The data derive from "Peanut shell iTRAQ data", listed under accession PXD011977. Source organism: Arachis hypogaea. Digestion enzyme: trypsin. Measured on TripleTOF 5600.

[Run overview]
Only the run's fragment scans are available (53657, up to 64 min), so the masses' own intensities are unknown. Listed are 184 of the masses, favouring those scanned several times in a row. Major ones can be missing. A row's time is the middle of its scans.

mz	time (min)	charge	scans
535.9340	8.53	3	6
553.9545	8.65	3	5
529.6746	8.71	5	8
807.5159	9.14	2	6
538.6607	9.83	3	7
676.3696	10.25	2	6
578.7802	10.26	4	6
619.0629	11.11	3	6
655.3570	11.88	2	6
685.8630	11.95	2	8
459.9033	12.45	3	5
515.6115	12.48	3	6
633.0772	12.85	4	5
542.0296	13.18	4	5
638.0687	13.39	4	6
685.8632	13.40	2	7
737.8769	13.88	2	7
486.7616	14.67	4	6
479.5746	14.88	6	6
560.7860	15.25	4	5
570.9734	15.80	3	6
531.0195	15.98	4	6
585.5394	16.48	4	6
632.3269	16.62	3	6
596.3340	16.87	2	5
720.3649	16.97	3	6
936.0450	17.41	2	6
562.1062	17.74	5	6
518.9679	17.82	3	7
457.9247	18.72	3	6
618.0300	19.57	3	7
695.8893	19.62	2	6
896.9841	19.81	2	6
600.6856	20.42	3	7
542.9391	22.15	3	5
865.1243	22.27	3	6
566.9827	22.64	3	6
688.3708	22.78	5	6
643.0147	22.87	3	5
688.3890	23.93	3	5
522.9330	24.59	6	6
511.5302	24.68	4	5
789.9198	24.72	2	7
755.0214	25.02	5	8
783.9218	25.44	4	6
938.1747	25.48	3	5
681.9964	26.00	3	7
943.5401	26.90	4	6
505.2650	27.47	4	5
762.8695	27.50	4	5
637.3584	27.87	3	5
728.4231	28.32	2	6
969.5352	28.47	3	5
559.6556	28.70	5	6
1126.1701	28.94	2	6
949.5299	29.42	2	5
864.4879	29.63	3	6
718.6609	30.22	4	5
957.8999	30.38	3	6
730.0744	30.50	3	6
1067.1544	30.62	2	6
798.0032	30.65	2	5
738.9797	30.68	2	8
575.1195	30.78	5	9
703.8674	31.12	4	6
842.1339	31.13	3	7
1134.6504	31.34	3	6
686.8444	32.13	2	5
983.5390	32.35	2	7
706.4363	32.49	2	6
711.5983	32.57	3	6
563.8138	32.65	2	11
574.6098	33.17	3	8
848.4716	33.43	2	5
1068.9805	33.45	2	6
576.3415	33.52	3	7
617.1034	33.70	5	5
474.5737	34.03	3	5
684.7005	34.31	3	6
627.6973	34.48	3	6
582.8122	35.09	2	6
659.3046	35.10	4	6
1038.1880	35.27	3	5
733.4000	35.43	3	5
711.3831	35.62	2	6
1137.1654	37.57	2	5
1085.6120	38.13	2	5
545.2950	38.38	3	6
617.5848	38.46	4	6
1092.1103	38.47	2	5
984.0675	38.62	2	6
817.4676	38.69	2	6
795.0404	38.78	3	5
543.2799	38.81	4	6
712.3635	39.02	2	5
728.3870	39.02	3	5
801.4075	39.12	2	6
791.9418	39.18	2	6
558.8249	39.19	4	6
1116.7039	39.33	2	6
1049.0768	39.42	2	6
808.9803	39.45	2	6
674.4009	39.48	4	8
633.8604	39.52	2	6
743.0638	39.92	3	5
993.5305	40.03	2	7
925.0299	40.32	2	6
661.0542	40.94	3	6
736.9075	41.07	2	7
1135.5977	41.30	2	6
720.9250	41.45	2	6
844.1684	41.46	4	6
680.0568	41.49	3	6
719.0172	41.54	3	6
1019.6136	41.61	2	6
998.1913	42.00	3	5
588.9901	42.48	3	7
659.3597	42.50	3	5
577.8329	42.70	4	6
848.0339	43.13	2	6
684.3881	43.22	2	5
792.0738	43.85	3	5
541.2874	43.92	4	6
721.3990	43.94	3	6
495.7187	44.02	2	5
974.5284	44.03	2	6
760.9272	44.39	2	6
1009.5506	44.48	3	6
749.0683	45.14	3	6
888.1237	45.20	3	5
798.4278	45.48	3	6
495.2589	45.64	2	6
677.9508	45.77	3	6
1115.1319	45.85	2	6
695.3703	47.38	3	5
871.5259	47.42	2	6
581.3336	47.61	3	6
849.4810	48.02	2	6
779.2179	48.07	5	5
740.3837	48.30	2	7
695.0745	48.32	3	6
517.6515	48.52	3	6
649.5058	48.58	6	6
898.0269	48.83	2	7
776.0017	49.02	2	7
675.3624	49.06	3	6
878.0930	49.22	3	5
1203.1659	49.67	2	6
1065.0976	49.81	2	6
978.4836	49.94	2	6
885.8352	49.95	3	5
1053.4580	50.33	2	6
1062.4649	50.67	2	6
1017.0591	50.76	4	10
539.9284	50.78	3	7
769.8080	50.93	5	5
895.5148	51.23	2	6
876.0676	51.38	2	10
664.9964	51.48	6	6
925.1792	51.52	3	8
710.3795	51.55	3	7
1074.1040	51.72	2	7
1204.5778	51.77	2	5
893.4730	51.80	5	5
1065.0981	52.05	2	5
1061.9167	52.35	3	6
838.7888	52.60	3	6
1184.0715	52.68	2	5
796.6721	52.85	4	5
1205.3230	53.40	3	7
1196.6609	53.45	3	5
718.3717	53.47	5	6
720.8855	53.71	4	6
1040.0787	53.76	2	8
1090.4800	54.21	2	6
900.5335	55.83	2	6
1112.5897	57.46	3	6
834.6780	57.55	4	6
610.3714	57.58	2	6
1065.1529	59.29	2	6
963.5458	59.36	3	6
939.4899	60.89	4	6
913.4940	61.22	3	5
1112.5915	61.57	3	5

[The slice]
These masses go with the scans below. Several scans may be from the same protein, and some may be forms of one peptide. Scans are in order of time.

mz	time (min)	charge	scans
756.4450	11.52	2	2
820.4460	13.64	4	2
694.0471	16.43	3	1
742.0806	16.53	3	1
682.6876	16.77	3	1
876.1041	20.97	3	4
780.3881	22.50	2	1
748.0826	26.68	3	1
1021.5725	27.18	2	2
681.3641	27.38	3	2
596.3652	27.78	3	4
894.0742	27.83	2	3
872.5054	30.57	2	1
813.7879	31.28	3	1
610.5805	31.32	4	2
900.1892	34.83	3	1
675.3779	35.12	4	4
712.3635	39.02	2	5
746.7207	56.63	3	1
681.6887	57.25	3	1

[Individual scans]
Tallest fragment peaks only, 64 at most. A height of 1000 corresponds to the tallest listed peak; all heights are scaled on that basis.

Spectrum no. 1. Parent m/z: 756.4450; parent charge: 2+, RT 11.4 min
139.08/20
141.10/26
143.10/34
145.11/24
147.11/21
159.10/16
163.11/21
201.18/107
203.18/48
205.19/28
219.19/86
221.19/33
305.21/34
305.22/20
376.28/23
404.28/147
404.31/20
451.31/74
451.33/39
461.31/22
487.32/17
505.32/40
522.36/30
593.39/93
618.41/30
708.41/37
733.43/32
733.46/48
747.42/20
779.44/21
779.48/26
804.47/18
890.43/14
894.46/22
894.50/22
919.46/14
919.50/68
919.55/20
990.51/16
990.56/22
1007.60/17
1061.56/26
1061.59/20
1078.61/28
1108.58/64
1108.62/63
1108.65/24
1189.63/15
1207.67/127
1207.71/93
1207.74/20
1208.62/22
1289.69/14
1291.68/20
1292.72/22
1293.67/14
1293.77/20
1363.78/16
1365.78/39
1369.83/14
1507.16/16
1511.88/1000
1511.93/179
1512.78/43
Putative peptide: [iTRAQ8plex]-VTLDADAAK[iTRAQ8plex], probability 0.99
Interpreted peaks:
a(1)	376.28
b(1)	404.28
b(2)-18	487.32
b(2)	505.32
y(2)	522.36
y(3)	593.39
b(3)	618.41
y(4)	708.41
b(4)	733.43
b(5)	804.47
y(6)	894.50
b(6)	919.50
b(7)	990.56
b(8)	1061.59
y(8)	1108.62
prec	1511.88

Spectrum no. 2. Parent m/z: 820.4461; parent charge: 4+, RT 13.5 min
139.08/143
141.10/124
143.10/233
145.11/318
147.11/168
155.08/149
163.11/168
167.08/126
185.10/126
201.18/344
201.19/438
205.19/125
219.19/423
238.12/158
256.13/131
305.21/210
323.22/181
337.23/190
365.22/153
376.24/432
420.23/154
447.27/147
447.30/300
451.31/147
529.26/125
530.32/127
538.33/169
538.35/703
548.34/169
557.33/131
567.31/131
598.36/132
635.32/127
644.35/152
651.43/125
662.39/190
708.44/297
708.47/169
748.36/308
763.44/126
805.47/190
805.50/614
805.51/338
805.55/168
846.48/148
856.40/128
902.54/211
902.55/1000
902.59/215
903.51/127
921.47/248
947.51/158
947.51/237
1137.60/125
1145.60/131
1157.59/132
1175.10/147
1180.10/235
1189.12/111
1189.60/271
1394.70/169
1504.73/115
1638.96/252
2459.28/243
Putative peptide: [iTRAQ8plex]-AATNTTTPASYPRPSPPSTSSPPGISK[iTRAQ8plex], probability 0.90
Interpreted peaks:
int(PAS)	256.13
intact tag	305.21
b(1)	376.24
y(1)	451.31
b(3)-18	530.32
y(2)	538.35
b(3)	548.34
y(3)	651.43
y(4)	708.44
y(5)	805.51
y(6)	902.55
b(7)-18	947.51
b(20)^2+	1145.60
b(21)-18^2+	1180.10
b(21)^2+	1189.12

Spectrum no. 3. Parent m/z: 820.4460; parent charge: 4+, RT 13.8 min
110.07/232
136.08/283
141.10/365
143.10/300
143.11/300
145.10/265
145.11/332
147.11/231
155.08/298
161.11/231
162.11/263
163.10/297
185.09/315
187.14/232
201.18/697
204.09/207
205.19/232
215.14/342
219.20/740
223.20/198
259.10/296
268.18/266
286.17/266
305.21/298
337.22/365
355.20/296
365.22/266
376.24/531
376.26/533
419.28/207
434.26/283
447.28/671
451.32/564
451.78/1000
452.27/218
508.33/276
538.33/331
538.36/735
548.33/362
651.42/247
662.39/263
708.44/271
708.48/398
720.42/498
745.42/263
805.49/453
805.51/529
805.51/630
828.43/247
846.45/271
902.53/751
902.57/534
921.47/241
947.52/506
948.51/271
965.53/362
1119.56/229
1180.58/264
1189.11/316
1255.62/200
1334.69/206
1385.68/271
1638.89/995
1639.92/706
The same precursor as scan 2 and at about the same time. Shared peaks include scan 2's b(3), b(21)^2+, y(1), y(2), y(3), y(5) and y(6).
Putative peptide: [iTRAQ8plex]-AATNTTTPASYPRPSPPSTSSPPGISK[iTRAQ8plex], probability 0.90
Interpreted peaks:
int(PPGI)	365.22
y(1)	451.32
y(6)^2+	451.78
y(2)	538.36
b(3)	548.33
y(3)	651.42
b(4)	662.39
b(5)-18	745.42
y(5)	805.51
b(6)-18	846.45
y(6)	902.57
b(7)-18	947.52
b(7)-17	948.51
b(7)	965.53
b(21)-17^2+	1180.58
b(21)^2+	1189.11

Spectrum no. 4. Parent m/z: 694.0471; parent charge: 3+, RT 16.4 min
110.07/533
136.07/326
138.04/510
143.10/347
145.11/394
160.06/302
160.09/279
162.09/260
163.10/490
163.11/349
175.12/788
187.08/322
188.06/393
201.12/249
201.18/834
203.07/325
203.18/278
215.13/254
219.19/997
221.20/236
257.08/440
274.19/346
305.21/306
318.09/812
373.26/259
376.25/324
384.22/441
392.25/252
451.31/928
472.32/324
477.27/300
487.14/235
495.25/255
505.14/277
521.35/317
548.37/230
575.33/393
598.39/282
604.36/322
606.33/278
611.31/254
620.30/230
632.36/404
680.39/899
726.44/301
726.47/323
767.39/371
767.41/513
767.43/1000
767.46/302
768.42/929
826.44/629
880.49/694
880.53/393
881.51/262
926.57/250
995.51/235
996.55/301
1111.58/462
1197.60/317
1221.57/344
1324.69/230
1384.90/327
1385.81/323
Putative peptide: [iTRAQ8plex]-AQQHGYYSIGAFK[iTRAQ8plex] isolated at M+2, probability 0.99
Interpreted peaks:
imm. H	110.07
imm. Y	136.07
intact tag	305.21
b(1)	376.25
y(1)	451.31
b(6)^2+	495.25
y(2)	598.39
a(3)	604.36
b(8)-18^2+	611.31
b(8)^2+	620.30
b(3)	632.36
y(4)	726.44
b(5)	826.44
y(6)	926.57
b(8)-18	1221.57

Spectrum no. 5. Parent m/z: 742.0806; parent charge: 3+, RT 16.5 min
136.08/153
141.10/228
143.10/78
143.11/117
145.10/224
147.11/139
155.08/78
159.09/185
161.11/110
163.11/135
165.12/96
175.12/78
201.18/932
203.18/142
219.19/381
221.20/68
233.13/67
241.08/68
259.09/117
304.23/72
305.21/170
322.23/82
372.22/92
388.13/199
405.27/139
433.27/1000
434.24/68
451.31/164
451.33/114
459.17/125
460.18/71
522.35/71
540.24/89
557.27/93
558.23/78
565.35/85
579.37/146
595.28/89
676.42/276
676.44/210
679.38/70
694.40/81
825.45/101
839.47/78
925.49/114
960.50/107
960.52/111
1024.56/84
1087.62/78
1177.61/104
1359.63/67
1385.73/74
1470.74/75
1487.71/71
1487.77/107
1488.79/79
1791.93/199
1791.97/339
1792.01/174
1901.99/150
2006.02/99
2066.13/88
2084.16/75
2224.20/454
Putative peptide: [iTRAQ8plex]-QPTSDRPLWYPGAK[iTRAQ8plex], probability 0.90
Interpreted peaks:
imm. Y	136.08
imm. W	159.09
intact tag	305.21
a(1)	405.27
b(1)	433.27
y(1)	451.31
y(2)	522.35
y(3)	579.37
y(4)	676.42
b(9)	1385.73
y(13)	1791.97

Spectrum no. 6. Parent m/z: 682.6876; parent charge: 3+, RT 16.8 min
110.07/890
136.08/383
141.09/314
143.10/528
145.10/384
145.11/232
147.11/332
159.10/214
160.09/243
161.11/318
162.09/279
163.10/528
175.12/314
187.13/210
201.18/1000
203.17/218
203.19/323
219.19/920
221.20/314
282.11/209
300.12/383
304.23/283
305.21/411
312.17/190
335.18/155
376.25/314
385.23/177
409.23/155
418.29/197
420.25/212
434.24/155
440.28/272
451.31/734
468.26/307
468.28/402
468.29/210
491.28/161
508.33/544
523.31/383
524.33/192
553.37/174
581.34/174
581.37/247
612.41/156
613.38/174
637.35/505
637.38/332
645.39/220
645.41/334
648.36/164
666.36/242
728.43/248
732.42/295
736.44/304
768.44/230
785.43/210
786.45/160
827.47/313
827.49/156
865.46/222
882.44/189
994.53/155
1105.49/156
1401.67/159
Putative peptide: [iTRAQ8plex]-YLFGMQGGQDHGK[iTRAQ8plex], probability 0.90
Interpreted peaks:
imm. H	110.07
imm. Y	136.08
intact tag	305.21
a(1)	440.28
b(1)	468.28
y(2)	508.33
a(2)	553.37
b(2)	581.37
y(3)	645.39
b(3)	728.43
b(10)	1401.67

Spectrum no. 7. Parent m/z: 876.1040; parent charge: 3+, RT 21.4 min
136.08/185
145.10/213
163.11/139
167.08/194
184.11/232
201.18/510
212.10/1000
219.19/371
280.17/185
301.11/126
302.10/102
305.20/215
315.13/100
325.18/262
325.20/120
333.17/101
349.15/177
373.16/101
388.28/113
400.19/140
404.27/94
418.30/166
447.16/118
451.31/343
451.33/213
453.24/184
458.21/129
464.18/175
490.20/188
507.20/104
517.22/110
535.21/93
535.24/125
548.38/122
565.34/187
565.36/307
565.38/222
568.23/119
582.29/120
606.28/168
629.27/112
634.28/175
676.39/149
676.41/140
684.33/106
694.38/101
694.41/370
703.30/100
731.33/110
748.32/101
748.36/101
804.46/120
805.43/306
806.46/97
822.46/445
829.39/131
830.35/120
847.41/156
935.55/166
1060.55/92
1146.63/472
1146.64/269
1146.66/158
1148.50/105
Putative peptide: YGQDAVNVGDEGGFAPNIQENK[iTRAQ8plex], probability 0.99
Interpreted peaks:
imm. Y	136.08
int(GQD)	301.11
int(QDA)	315.13
int(PNI)	325.18
b(3)	349.15
b(4)-17	447.16
y(1)	451.31
int(PNIQ)	453.24
b(4)	464.18
b(5)	535.21
y(2)	565.36
b(6)	634.28
y(3)-18	676.39
y(3)	694.41
b(7)	748.32
y(4)-18	804.46
y(4)-17	805.43
y(4)	822.46
b(8)-18	829.39
b(8)-17	830.35
b(8)	847.41
y(5)	935.55
y(7)	1146.64
b(11)	1148.50

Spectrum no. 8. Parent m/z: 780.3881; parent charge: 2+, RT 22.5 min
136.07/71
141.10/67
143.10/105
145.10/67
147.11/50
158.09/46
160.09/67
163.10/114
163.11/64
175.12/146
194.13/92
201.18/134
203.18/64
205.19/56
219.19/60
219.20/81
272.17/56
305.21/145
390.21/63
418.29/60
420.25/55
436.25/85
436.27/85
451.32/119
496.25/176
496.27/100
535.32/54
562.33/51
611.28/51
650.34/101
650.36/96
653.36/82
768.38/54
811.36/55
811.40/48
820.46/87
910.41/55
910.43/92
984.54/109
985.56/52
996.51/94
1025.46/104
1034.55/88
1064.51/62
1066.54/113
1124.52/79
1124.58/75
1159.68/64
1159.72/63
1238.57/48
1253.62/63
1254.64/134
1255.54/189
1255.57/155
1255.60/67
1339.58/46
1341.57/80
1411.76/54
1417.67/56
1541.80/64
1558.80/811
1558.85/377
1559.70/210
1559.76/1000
Putative peptide: [iTRAQ8plex]-MVDVAEDSSFR, probability 0.99
Interpreted peaks:
y(1)-17	158.09
y(1)	175.12
intact tag	305.21
b(1)	436.25
y(4)	496.25
b(2)	535.32
y(5)	611.28
b(3)	650.34
y(7)	811.36
b(5)	820.46
y(8)	910.43
y(9)	1025.46
b(7)	1064.51
y(10)	1124.52
b(9)	1238.57

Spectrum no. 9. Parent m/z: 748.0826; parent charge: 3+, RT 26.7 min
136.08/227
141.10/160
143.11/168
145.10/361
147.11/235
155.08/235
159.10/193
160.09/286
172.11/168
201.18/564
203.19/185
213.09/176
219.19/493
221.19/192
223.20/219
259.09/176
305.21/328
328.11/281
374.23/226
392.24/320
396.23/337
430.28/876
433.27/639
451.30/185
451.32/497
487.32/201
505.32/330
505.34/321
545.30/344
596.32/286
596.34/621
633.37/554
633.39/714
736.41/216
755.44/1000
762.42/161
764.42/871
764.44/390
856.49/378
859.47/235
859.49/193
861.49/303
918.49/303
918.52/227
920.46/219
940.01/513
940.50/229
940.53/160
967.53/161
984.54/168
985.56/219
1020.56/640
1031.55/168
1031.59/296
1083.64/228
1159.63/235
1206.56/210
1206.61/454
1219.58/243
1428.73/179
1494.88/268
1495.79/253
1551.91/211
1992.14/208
Putative peptide: [iTRAQ8plex]-QYPAPGLQVQTPLN[Deamidated]GVVR, probability 0.99
Interpreted peaks:
imm. Y	136.08
intact tag	305.21
y(4)	430.28
b(1)	433.27
y(5)	545.30
b(2)	596.34
y(7)	755.44
b(4)	764.42
y(8)	856.49
b(5)	861.49
b(6)	918.49
y(9)-17	967.53
y(9)	984.54
b(7)	1031.59
b(8)	1159.63

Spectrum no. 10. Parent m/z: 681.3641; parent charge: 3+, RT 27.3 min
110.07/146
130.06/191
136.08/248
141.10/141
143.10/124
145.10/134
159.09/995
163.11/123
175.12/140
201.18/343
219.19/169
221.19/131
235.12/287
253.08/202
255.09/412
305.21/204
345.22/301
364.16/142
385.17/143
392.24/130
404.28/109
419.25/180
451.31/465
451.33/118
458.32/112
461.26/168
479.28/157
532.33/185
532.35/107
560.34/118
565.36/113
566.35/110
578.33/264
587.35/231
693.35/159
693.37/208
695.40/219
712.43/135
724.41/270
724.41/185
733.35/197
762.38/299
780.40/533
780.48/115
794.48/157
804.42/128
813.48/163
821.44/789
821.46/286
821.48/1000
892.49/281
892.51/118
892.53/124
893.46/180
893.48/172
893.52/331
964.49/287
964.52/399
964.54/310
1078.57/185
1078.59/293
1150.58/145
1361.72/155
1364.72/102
Putative peptide: [iTRAQ8plex]-SSVN[Deamidated]SIAWAPHELGLR, probability 0.99
Interpreted peaks:
imm. H	110.07
imm. W	159.09
y(1)	175.12
intact tag	305.21
y(3)	345.22
b(1)	392.24
b(2)-18	461.26
b(2)	479.28
b(3)-18	560.34
b(3)	578.33
y(5)	587.35
b(4)	693.37
y(6)	724.41
b(5)-18	762.38
b(5)	780.40
y(7)-17	804.42
y(7)	821.46
y(8)	892.49
b(6)	893.48
b(7)	964.52
y(9)	1078.57
b(8)	1150.58

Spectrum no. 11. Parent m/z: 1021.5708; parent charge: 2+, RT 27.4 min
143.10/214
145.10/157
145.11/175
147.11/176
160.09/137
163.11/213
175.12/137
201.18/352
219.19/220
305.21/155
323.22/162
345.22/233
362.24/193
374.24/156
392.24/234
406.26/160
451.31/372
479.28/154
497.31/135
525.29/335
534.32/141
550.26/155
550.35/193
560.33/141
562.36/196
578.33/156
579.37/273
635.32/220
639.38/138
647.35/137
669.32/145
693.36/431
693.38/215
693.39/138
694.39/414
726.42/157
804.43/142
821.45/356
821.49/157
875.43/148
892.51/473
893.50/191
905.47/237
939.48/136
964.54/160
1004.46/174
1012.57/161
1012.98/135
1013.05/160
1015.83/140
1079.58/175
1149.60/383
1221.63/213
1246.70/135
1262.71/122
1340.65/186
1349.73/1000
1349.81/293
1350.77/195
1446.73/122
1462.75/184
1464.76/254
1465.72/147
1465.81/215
The same neutral mass as scan 10, in a different charge state and at about the same time. Recurring here: that scan's b(2), b(4), b(6), b(7), y(1), y(3), y(7) and y(8).
Putative peptide: [iTRAQ8plex]-SSVN[Deamidated]SIAWAPHELGLR, probability 0.90
Interpreted peaks:
y(1)	175.12
y(3)	345.22
b(1)	392.24
b(2)	479.28
a(3)	550.35
b(3)-18	560.33
int(PHELGL)	647.35
b(4)	693.38
y(7)-17	804.43
y(7)	821.45
y(8)	892.51
b(6)	893.50
b(7)	964.54
prec-17^2+	1013.05
y(10)	1149.60
b(9)	1221.63
y(11)	1262.71
y(12)	1349.73
y(13)-18	1446.73
y(13)	1464.76

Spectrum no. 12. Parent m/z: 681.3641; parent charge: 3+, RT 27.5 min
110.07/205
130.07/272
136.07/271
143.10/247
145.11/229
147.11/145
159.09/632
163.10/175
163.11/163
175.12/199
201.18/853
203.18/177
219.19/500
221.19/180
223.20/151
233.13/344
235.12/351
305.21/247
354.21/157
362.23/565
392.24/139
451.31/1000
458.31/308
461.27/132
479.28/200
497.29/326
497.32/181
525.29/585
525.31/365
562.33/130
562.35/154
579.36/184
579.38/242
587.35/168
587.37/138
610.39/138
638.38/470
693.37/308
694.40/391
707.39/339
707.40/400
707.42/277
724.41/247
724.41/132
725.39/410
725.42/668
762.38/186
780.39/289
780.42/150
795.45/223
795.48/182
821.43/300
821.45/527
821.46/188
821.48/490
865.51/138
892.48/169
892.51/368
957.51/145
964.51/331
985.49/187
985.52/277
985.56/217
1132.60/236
The same precursor as scan 10 and at about the same time. The peaks in common include scan 10's b(4), b(5), b(7), y(1), y(5), y(6), y(7) and y(8).
Putative peptide: [iTRAQ8plex]-SSVN[Deamidated]SIAWAPHELGLR, probability 0.98
Interpreted peaks:
imm. H	110.07
imm. W	159.09
y(1)	175.12
intact tag	305.21
b(1)	392.24
y(4)	458.31
b(2)-18	461.27
b(2)	479.28
y(5)	587.35
b(4)	693.37
y(6)-17	707.39
y(6)	724.41
b(5)-18	762.38
b(5)	780.39
y(7)	821.46
y(8)	892.51
b(7)	964.51
b(8)-18	1132.60

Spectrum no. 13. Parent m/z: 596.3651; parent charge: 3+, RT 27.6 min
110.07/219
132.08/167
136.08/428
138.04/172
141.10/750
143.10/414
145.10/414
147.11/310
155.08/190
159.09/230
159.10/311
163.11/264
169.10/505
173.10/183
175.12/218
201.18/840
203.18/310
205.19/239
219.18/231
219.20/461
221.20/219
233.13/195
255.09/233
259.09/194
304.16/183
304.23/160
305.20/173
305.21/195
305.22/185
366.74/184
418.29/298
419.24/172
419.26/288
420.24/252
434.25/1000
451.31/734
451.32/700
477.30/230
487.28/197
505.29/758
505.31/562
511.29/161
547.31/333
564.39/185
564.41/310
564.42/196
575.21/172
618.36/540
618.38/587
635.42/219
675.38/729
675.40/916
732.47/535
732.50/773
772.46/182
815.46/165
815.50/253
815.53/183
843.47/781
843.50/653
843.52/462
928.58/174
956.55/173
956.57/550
Putative peptide: [iTRAQ8plex]-EAIGPALVPALK[iTRAQ8plex], probability 0.99
Interpreted peaks:
intact tag	305.21
y(4)^2+	366.74
b(1)	434.25
y(1)	451.32
a(2)	477.30
b(2)-18	487.28
b(2)	505.29
y(2)	564.41
b(3)	618.38
b(4)	675.40
y(4)	732.50
b(5)	772.46
a(6)	815.50
b(6)	843.50
a(7)	928.58
b(7)	956.57

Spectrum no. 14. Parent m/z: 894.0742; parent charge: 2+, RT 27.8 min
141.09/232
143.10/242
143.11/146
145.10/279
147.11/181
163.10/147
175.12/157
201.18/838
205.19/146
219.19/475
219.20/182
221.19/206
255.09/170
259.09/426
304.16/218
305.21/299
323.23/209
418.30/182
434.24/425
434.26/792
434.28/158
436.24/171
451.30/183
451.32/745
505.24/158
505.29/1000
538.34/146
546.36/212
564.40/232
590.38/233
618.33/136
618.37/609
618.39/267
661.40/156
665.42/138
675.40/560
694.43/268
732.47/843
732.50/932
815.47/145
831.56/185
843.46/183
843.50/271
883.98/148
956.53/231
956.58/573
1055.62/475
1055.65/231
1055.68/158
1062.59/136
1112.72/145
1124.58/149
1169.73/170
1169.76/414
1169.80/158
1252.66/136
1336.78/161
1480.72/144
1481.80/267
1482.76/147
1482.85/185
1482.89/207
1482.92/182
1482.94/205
The same neutral mass as scan 13, at another charge and at about the same time. Shared peaks include that scan's b(2), b(3), b(4), b(6), b(7), y(1), y(2) and y(4).
Putative peptide: [iTRAQ8plex]-EAIGPALVPALK[iTRAQ8plex], probability 0.99
Interpreted peaks:
intact tag	305.21
b(1)	434.26
y(1)	451.32
b(2)	505.29
y(2)	564.40
a(3)	590.38
b(3)	618.37
b(4)	675.40
y(4)	732.50
y(5)	831.56
b(6)	843.50
b(7)	956.58
b(8)	1055.65
y(8)	1112.72
y(9)	1169.76

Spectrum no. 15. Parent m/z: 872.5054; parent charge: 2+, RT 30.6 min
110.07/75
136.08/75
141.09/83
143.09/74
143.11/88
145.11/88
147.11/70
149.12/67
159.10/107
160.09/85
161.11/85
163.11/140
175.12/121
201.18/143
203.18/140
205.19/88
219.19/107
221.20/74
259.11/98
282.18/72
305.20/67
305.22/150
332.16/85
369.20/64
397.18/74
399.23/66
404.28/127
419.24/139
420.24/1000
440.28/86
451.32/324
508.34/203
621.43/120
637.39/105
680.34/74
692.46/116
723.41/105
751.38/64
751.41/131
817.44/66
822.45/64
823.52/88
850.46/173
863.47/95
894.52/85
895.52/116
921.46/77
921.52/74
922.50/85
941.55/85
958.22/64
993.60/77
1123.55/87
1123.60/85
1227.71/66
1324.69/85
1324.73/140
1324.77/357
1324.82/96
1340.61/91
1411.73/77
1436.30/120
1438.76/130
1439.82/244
Putative peptide: [iTRAQ8plex]-DPYAVAMALGK[iTRAQ8plex], probability 0.99
Interpreted peaks:
imm. Y	136.08
int(PYA)	332.16
b(1)	420.24
y(1)	451.32
y(2)	508.34
y(3)	621.43
y(4)	692.46
b(5)	850.46
y(6)	894.52
y(7)	993.60
y(9)	1227.71
y(10)	1324.77

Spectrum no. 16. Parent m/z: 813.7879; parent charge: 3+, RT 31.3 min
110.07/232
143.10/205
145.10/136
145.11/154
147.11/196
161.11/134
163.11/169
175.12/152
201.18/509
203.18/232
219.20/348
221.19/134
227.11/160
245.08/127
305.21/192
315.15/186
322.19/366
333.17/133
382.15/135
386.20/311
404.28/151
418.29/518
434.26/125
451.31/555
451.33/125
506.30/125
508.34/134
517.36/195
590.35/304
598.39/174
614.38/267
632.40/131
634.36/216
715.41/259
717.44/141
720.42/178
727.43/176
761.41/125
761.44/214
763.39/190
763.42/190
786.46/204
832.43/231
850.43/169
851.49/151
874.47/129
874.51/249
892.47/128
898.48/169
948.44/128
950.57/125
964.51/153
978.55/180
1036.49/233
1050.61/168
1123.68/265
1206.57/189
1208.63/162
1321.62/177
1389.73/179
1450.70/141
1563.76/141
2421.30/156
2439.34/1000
Putative peptide: [iTRAQ8plex]-IVGFEVTPNSINHEFK[iTRAQ8plex], probability 0.90
Interpreted peaks:
imm. H	110.07
b(1)	418.29
y(1)	451.31
b(2)	517.36
y(2)	598.39
y(3)	727.43
y(5)	978.55
b(7)	1050.61
y(9)	1389.73
prec	2439.34

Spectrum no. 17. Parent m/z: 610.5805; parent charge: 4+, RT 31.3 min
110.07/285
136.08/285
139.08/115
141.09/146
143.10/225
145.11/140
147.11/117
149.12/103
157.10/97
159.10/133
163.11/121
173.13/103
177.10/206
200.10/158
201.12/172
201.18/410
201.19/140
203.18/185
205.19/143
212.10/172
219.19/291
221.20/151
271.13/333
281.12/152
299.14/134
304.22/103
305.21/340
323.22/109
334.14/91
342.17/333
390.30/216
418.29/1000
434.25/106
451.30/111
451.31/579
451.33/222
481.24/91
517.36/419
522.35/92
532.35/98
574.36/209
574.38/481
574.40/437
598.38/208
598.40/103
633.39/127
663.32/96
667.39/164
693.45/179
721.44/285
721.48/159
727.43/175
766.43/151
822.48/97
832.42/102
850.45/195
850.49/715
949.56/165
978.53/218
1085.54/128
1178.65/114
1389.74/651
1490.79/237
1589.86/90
The same neutral mass as scan 16, at another charge and at about the same time. The peaks in common include scan 16's b(1), b(2), y(1), y(2), y(3), y(5) and y(9).
Putative peptide: [iTRAQ8plex]-IVGFEVTPNSINHEFK[iTRAQ8plex], probability 0.99
Interpreted peaks:
imm. H	110.07
int(VG)	157.10
int(VT)	201.12
intact tag	305.21
int(GFE)	334.14
a(1)	390.30
b(1)	418.29
y(1)	451.31
y(5)-17^2+	481.24
b(2)	517.36
b(3)	574.38
y(2)	598.38
int(PNSINH)	663.32
a(4)	693.45
b(4)	721.44
y(3)	727.43
b(5)	850.49
b(6)	949.56
y(5)	978.53
y(7)	1178.65
y(9)	1389.74
y(10)	1490.79
y(11)	1589.86

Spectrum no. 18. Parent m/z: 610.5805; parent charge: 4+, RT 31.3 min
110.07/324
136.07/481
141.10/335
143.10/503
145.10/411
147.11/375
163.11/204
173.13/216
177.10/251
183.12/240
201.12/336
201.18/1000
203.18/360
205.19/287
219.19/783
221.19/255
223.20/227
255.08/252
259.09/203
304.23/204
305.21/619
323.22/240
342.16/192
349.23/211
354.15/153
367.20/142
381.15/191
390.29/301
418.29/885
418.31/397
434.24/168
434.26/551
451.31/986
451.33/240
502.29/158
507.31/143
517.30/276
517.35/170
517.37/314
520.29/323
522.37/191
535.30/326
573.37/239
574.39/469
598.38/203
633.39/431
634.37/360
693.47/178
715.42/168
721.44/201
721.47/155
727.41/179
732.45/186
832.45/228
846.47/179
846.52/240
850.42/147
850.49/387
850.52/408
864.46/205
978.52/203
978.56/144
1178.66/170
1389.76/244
Same precursor as scan 17 and at about the same time. The peaks in common include that scan's b(2), b(3), b(5), y(1), y(2), y(5), y(7) and y(9).
Putative peptide: [iTRAQ8plex]-IVGFEVTPNSINHEFK[iTRAQ8plex], probability 0.99
Interpreted peaks:
imm. H	110.07
y(1)	451.31
b(2)	517.37
b(3)	574.39
y(2)	598.38
b(4)	721.47
y(4)-18	846.47
b(5)	850.49
y(5)	978.52
y(7)	1178.66
y(9)	1389.76

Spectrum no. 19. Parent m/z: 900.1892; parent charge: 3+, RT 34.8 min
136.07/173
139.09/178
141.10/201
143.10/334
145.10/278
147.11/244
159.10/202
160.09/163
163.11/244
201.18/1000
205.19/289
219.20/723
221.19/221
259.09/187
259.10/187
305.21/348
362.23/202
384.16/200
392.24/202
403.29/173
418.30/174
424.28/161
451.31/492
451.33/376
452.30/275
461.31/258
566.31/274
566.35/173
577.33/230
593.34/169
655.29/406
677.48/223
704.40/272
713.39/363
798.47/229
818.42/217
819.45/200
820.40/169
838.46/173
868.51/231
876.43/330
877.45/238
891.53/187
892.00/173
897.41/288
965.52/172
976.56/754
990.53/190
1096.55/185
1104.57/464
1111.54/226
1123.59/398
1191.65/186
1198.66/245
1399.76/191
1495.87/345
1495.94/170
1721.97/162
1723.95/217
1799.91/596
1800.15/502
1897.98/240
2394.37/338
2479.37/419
Putative peptide: [iTRAQ8plex]-FNFYLDVSK[iTRAQ8plex]PEEGLK[iTRAQ8plex], probability 0.90
Interpreted peaks:
imm. Y	136.07
a(1)	424.28
y(1)	451.31
b(3)	713.39
y(6)	976.56
b(6)	1104.57
y(8)	1495.87

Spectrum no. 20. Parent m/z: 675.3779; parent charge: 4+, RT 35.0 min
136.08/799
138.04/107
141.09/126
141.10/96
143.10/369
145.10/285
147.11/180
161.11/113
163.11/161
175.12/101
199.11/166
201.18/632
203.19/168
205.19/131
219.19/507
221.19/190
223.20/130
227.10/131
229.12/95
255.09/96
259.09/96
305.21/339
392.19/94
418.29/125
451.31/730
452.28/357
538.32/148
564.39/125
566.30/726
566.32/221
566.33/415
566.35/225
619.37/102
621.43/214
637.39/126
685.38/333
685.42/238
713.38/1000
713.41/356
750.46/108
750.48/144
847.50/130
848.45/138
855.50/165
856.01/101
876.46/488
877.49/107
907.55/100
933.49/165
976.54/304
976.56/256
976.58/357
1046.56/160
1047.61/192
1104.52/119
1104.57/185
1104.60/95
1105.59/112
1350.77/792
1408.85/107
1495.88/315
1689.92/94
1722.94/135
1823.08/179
Same neutral mass as scan 19, in a different charge state and at about the same time. Shared peaks include that scan's b(3), b(6), y(1), y(6) and y(8).
Putative peptide: [iTRAQ8plex]-FNFYLDVSK[iTRAQ8plex]PEEGLK[iTRAQ8plex], probability 0.99
Interpreted peaks:
imm. Y	136.08
intact tag	305.21
y(1)	451.31
b(1)	452.28
a(2)	538.32
y(2)	564.39
b(2)	566.32
y(3)	621.43
a(3)	685.38
b(3)	713.38
y(4)	750.46
a(4)	848.45
y(10)^2+	855.50
b(4)	876.46
y(6)	976.56
b(6)	1104.57
y(7)	1408.85
y(8)	1495.88
b(9)	1722.94
y(11)	1823.08

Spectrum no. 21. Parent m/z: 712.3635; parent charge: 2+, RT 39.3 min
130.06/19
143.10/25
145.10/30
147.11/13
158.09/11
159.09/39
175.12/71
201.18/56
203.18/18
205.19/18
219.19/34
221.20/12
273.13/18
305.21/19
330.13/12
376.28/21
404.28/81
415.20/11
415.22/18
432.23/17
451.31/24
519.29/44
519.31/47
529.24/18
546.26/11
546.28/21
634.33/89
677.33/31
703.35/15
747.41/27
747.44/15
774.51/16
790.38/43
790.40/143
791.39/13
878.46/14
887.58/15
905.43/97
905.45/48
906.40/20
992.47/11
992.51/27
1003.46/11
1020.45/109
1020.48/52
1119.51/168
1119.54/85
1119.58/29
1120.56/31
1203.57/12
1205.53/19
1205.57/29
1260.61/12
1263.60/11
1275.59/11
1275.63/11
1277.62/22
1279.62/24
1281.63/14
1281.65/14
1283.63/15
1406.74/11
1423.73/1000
Putative peptide: [iTRAQ8plex]-VDDLMNWAR, probability 0.99
Interpreted peaks:
y(1)-17	158.09
imm. W	159.09
y(1)	175.12
intact tag	305.21
a(1)	376.28
b(1)	404.28
y(3)-17	415.22
y(3)	432.23
b(2)	519.31
y(4)	546.28
b(3)	634.33
y(5)	677.33
prec-18^2+	703.35
b(4)	747.41
y(6)	790.40
b(5)	878.46
y(7)	905.43
b(6)	992.51
y(8)	1020.45
prec	1423.73

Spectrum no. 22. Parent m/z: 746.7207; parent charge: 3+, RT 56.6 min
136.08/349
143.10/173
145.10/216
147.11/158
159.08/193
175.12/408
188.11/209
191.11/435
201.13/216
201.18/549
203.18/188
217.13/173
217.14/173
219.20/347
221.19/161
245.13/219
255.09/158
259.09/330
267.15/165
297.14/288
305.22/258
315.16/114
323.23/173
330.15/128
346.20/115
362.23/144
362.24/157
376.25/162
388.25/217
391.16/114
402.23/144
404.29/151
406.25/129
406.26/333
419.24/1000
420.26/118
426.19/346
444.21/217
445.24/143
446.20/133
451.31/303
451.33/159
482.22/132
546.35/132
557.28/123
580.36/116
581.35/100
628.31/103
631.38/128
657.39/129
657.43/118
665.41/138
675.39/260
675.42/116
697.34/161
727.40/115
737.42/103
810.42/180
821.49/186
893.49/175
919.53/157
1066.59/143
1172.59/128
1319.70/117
Putative peptide: [iTRAQ8plex]-TPATPFFFNTLYDPFR, probability 0.99
Interpreted peaks:
imm. Y	136.08
y(1)	175.12
b(1)	406.26
y(3)	419.24
a(3)	546.35
b(4)-18	657.39
b(4)	675.39
y(5)	697.34
y(6)	810.42
b(6)	919.53
b(7)	1066.59
y(9)	1172.59

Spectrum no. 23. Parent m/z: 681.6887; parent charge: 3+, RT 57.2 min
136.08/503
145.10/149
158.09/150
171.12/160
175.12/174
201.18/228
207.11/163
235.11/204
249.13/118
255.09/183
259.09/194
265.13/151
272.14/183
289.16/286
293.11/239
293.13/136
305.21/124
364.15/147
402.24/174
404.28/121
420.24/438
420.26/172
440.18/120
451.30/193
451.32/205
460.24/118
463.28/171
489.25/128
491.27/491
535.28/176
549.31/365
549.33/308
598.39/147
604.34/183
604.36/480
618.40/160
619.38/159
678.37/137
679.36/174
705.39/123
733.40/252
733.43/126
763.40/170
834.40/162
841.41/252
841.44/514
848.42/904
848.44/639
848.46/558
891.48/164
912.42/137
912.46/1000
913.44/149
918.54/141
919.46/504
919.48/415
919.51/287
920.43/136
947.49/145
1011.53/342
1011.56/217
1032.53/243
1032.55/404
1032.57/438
Putative peptide: [iTRAQ8plex]-DALEDALVAYEFLGGR, probability 0.99
Interpreted peaks:
imm. Y	136.08
y(1)-17	158.09
y(1)	175.12
int(AY-28)	207.11
int(AY)	235.11
y(3)-17	272.14
y(3)	289.16
int(YE)	293.11
int(AYE)	364.15
y(4)	402.24
b(1)	420.24
int(YEF)	440.18
a(2)	463.28
b(2)	491.27
y(5)	549.31
b(3)	604.36
y(6)	678.37
b(4)	733.40
y(7)	841.41
b(5)	848.44
a(6)	891.48
y(8)	912.46
b(6)	919.46
y(9)	1011.53
b(7)	1032.55

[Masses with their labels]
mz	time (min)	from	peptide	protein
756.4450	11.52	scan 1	[iTRAQ8plex]-VTLDADAAK[iTRAQ8plex]	Transmembrane 9 superfamily member (A0A444XD67)
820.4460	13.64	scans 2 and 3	[iTRAQ8plex]-AATNTTTPASYPRPSPPSTSSPPGISK[iTRAQ8plex]	NADH:ubiquinone oxidoreductase-like 20kDa subunit domain-containing protein (A0A444YVR7)
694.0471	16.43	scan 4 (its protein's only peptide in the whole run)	[iTRAQ8plex]-AQQHGYYSIGAFK[iTRAQ8plex] isolated at M+2	Prolyl endopeptidase (A0A444XV98) (rests on one peptide)
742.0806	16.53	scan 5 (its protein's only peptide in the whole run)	[iTRAQ8plex]-QPTSDRPLWYPGAK[iTRAQ8plex]	Chlorophyll a-b binding protein, chloroplastic (A0A445EAT1) (rests on one peptide)
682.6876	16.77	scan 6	[iTRAQ8plex]-YLFGMQGGQDHGK[iTRAQ8plex]	PUM-HD domain-containing protein (A0A445BVE3)
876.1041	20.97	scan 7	YGQDAVNVGDEGGFAPNIQENK[iTRAQ8plex]	phosphopyruvate hydratase (A0A444YP26)
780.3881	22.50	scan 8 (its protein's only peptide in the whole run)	[iTRAQ8plex]-MVDVAEDSSFR	Protein arginine methyltransferase NDUFAF7 (A0A445E2Y8) (rests on one peptide)
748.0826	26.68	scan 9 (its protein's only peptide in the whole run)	[iTRAQ8plex]-QYPAPGLQVQTPLN[Deamidated]GVVR	nitrate reductase (NADH) (A0A445BT68) (rests on one peptide)
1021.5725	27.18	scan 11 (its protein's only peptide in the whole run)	[iTRAQ8plex]-SSVN[Deamidated]SIAWAPHELGLR	Phosphatidate cytidylyltransferase (A0A445C3C3) (rests on one peptide)
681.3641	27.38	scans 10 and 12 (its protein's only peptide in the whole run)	[iTRAQ8plex]-SSVN[Deamidated]SIAWAPHELGLR	Phosphatidate cytidylyltransferase (A0A445C3C3) (rests on one peptide)
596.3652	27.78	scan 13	[iTRAQ8plex]-EAIGPALVPALK[iTRAQ8plex]	UDP-arabinopyranose mutase (A0A445DCU5)
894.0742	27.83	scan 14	[iTRAQ8plex]-EAIGPALVPALK[iTRAQ8plex]	UDP-arabinopyranose mutase (A0A445DCU5)
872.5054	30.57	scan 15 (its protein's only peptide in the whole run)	[iTRAQ8plex]-DPYAVAMALGK[iTRAQ8plex]	SH3 domain-containing protein (A0A444ZZW2) (rests on one peptide)
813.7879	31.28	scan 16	[iTRAQ8plex]-IVGFEVTPNSINHEFK[iTRAQ8plex]	Transmembrane 9 superfamily member (A0A444XD67)
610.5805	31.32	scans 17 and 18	[iTRAQ8plex]-IVGFEVTPNSINHEFK[iTRAQ8plex]	Transmembrane 9 superfamily member (A0A444XD67)
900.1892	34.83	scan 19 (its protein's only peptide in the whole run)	[iTRAQ8plex]-FNFYLDVSK[iTRAQ8plex]PEEGLK[iTRAQ8plex]	Prolyl endopeptidase (A0A444XV98) (rests on one peptide)
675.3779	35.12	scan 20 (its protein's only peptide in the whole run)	[iTRAQ8plex]-FNFYLDVSK[iTRAQ8plex]PEEGLK[iTRAQ8plex]	Prolyl endopeptidase (A0A444XV98) (rests on one peptide)
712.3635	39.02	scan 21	[iTRAQ8plex]-VDDLMNWAR	NADH:ubiquinone oxidoreductase-like 20kDa subunit domain-containing protein (A0A444YVR7)
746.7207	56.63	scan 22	[iTRAQ8plex]-TPATPFFFNTLYDPFR	UDP-arabinopyranose mutase (A0A445DCU5)
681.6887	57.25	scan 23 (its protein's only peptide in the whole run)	[iTRAQ8plex]-DALEDALVAYEFLGGR	Omega-hydroxypalmitate O-feruloyl transferase (A0A445CT69) (rests on one peptide)

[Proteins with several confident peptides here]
- Scans 1, 16, 17 and 18: 2 peptides of Transmembrane 9 superfamily member (Ahy_B09g095194, A0A444XD67). These scans cover residues 193-201 and 280-295 of its 724 residues.
- Scans 2, 3 and 21: 2 peptides of NADH:ubiquinone oxidoreductase-like 20kDa subunit domain-containing protein (Ahy_B06g085847, A0A444YVR7). These scans cover residues 32-58 and 67-75 of its 213 residues.
- Scans 4, 19 and 20: 2 peptides of Prolyl endopeptidase (Ahy_B09g099617, A0A444XV98). These scans cover residues 205-217 and 330-344 of its 776 residues.
- Scans 13, 14 and 22: 2 peptides of UDP-arabinopyranose mutase (Ahy_A04g018072, A0A445DCU5). These scans cover residues 125-140 and 213-224 of its 483 residues.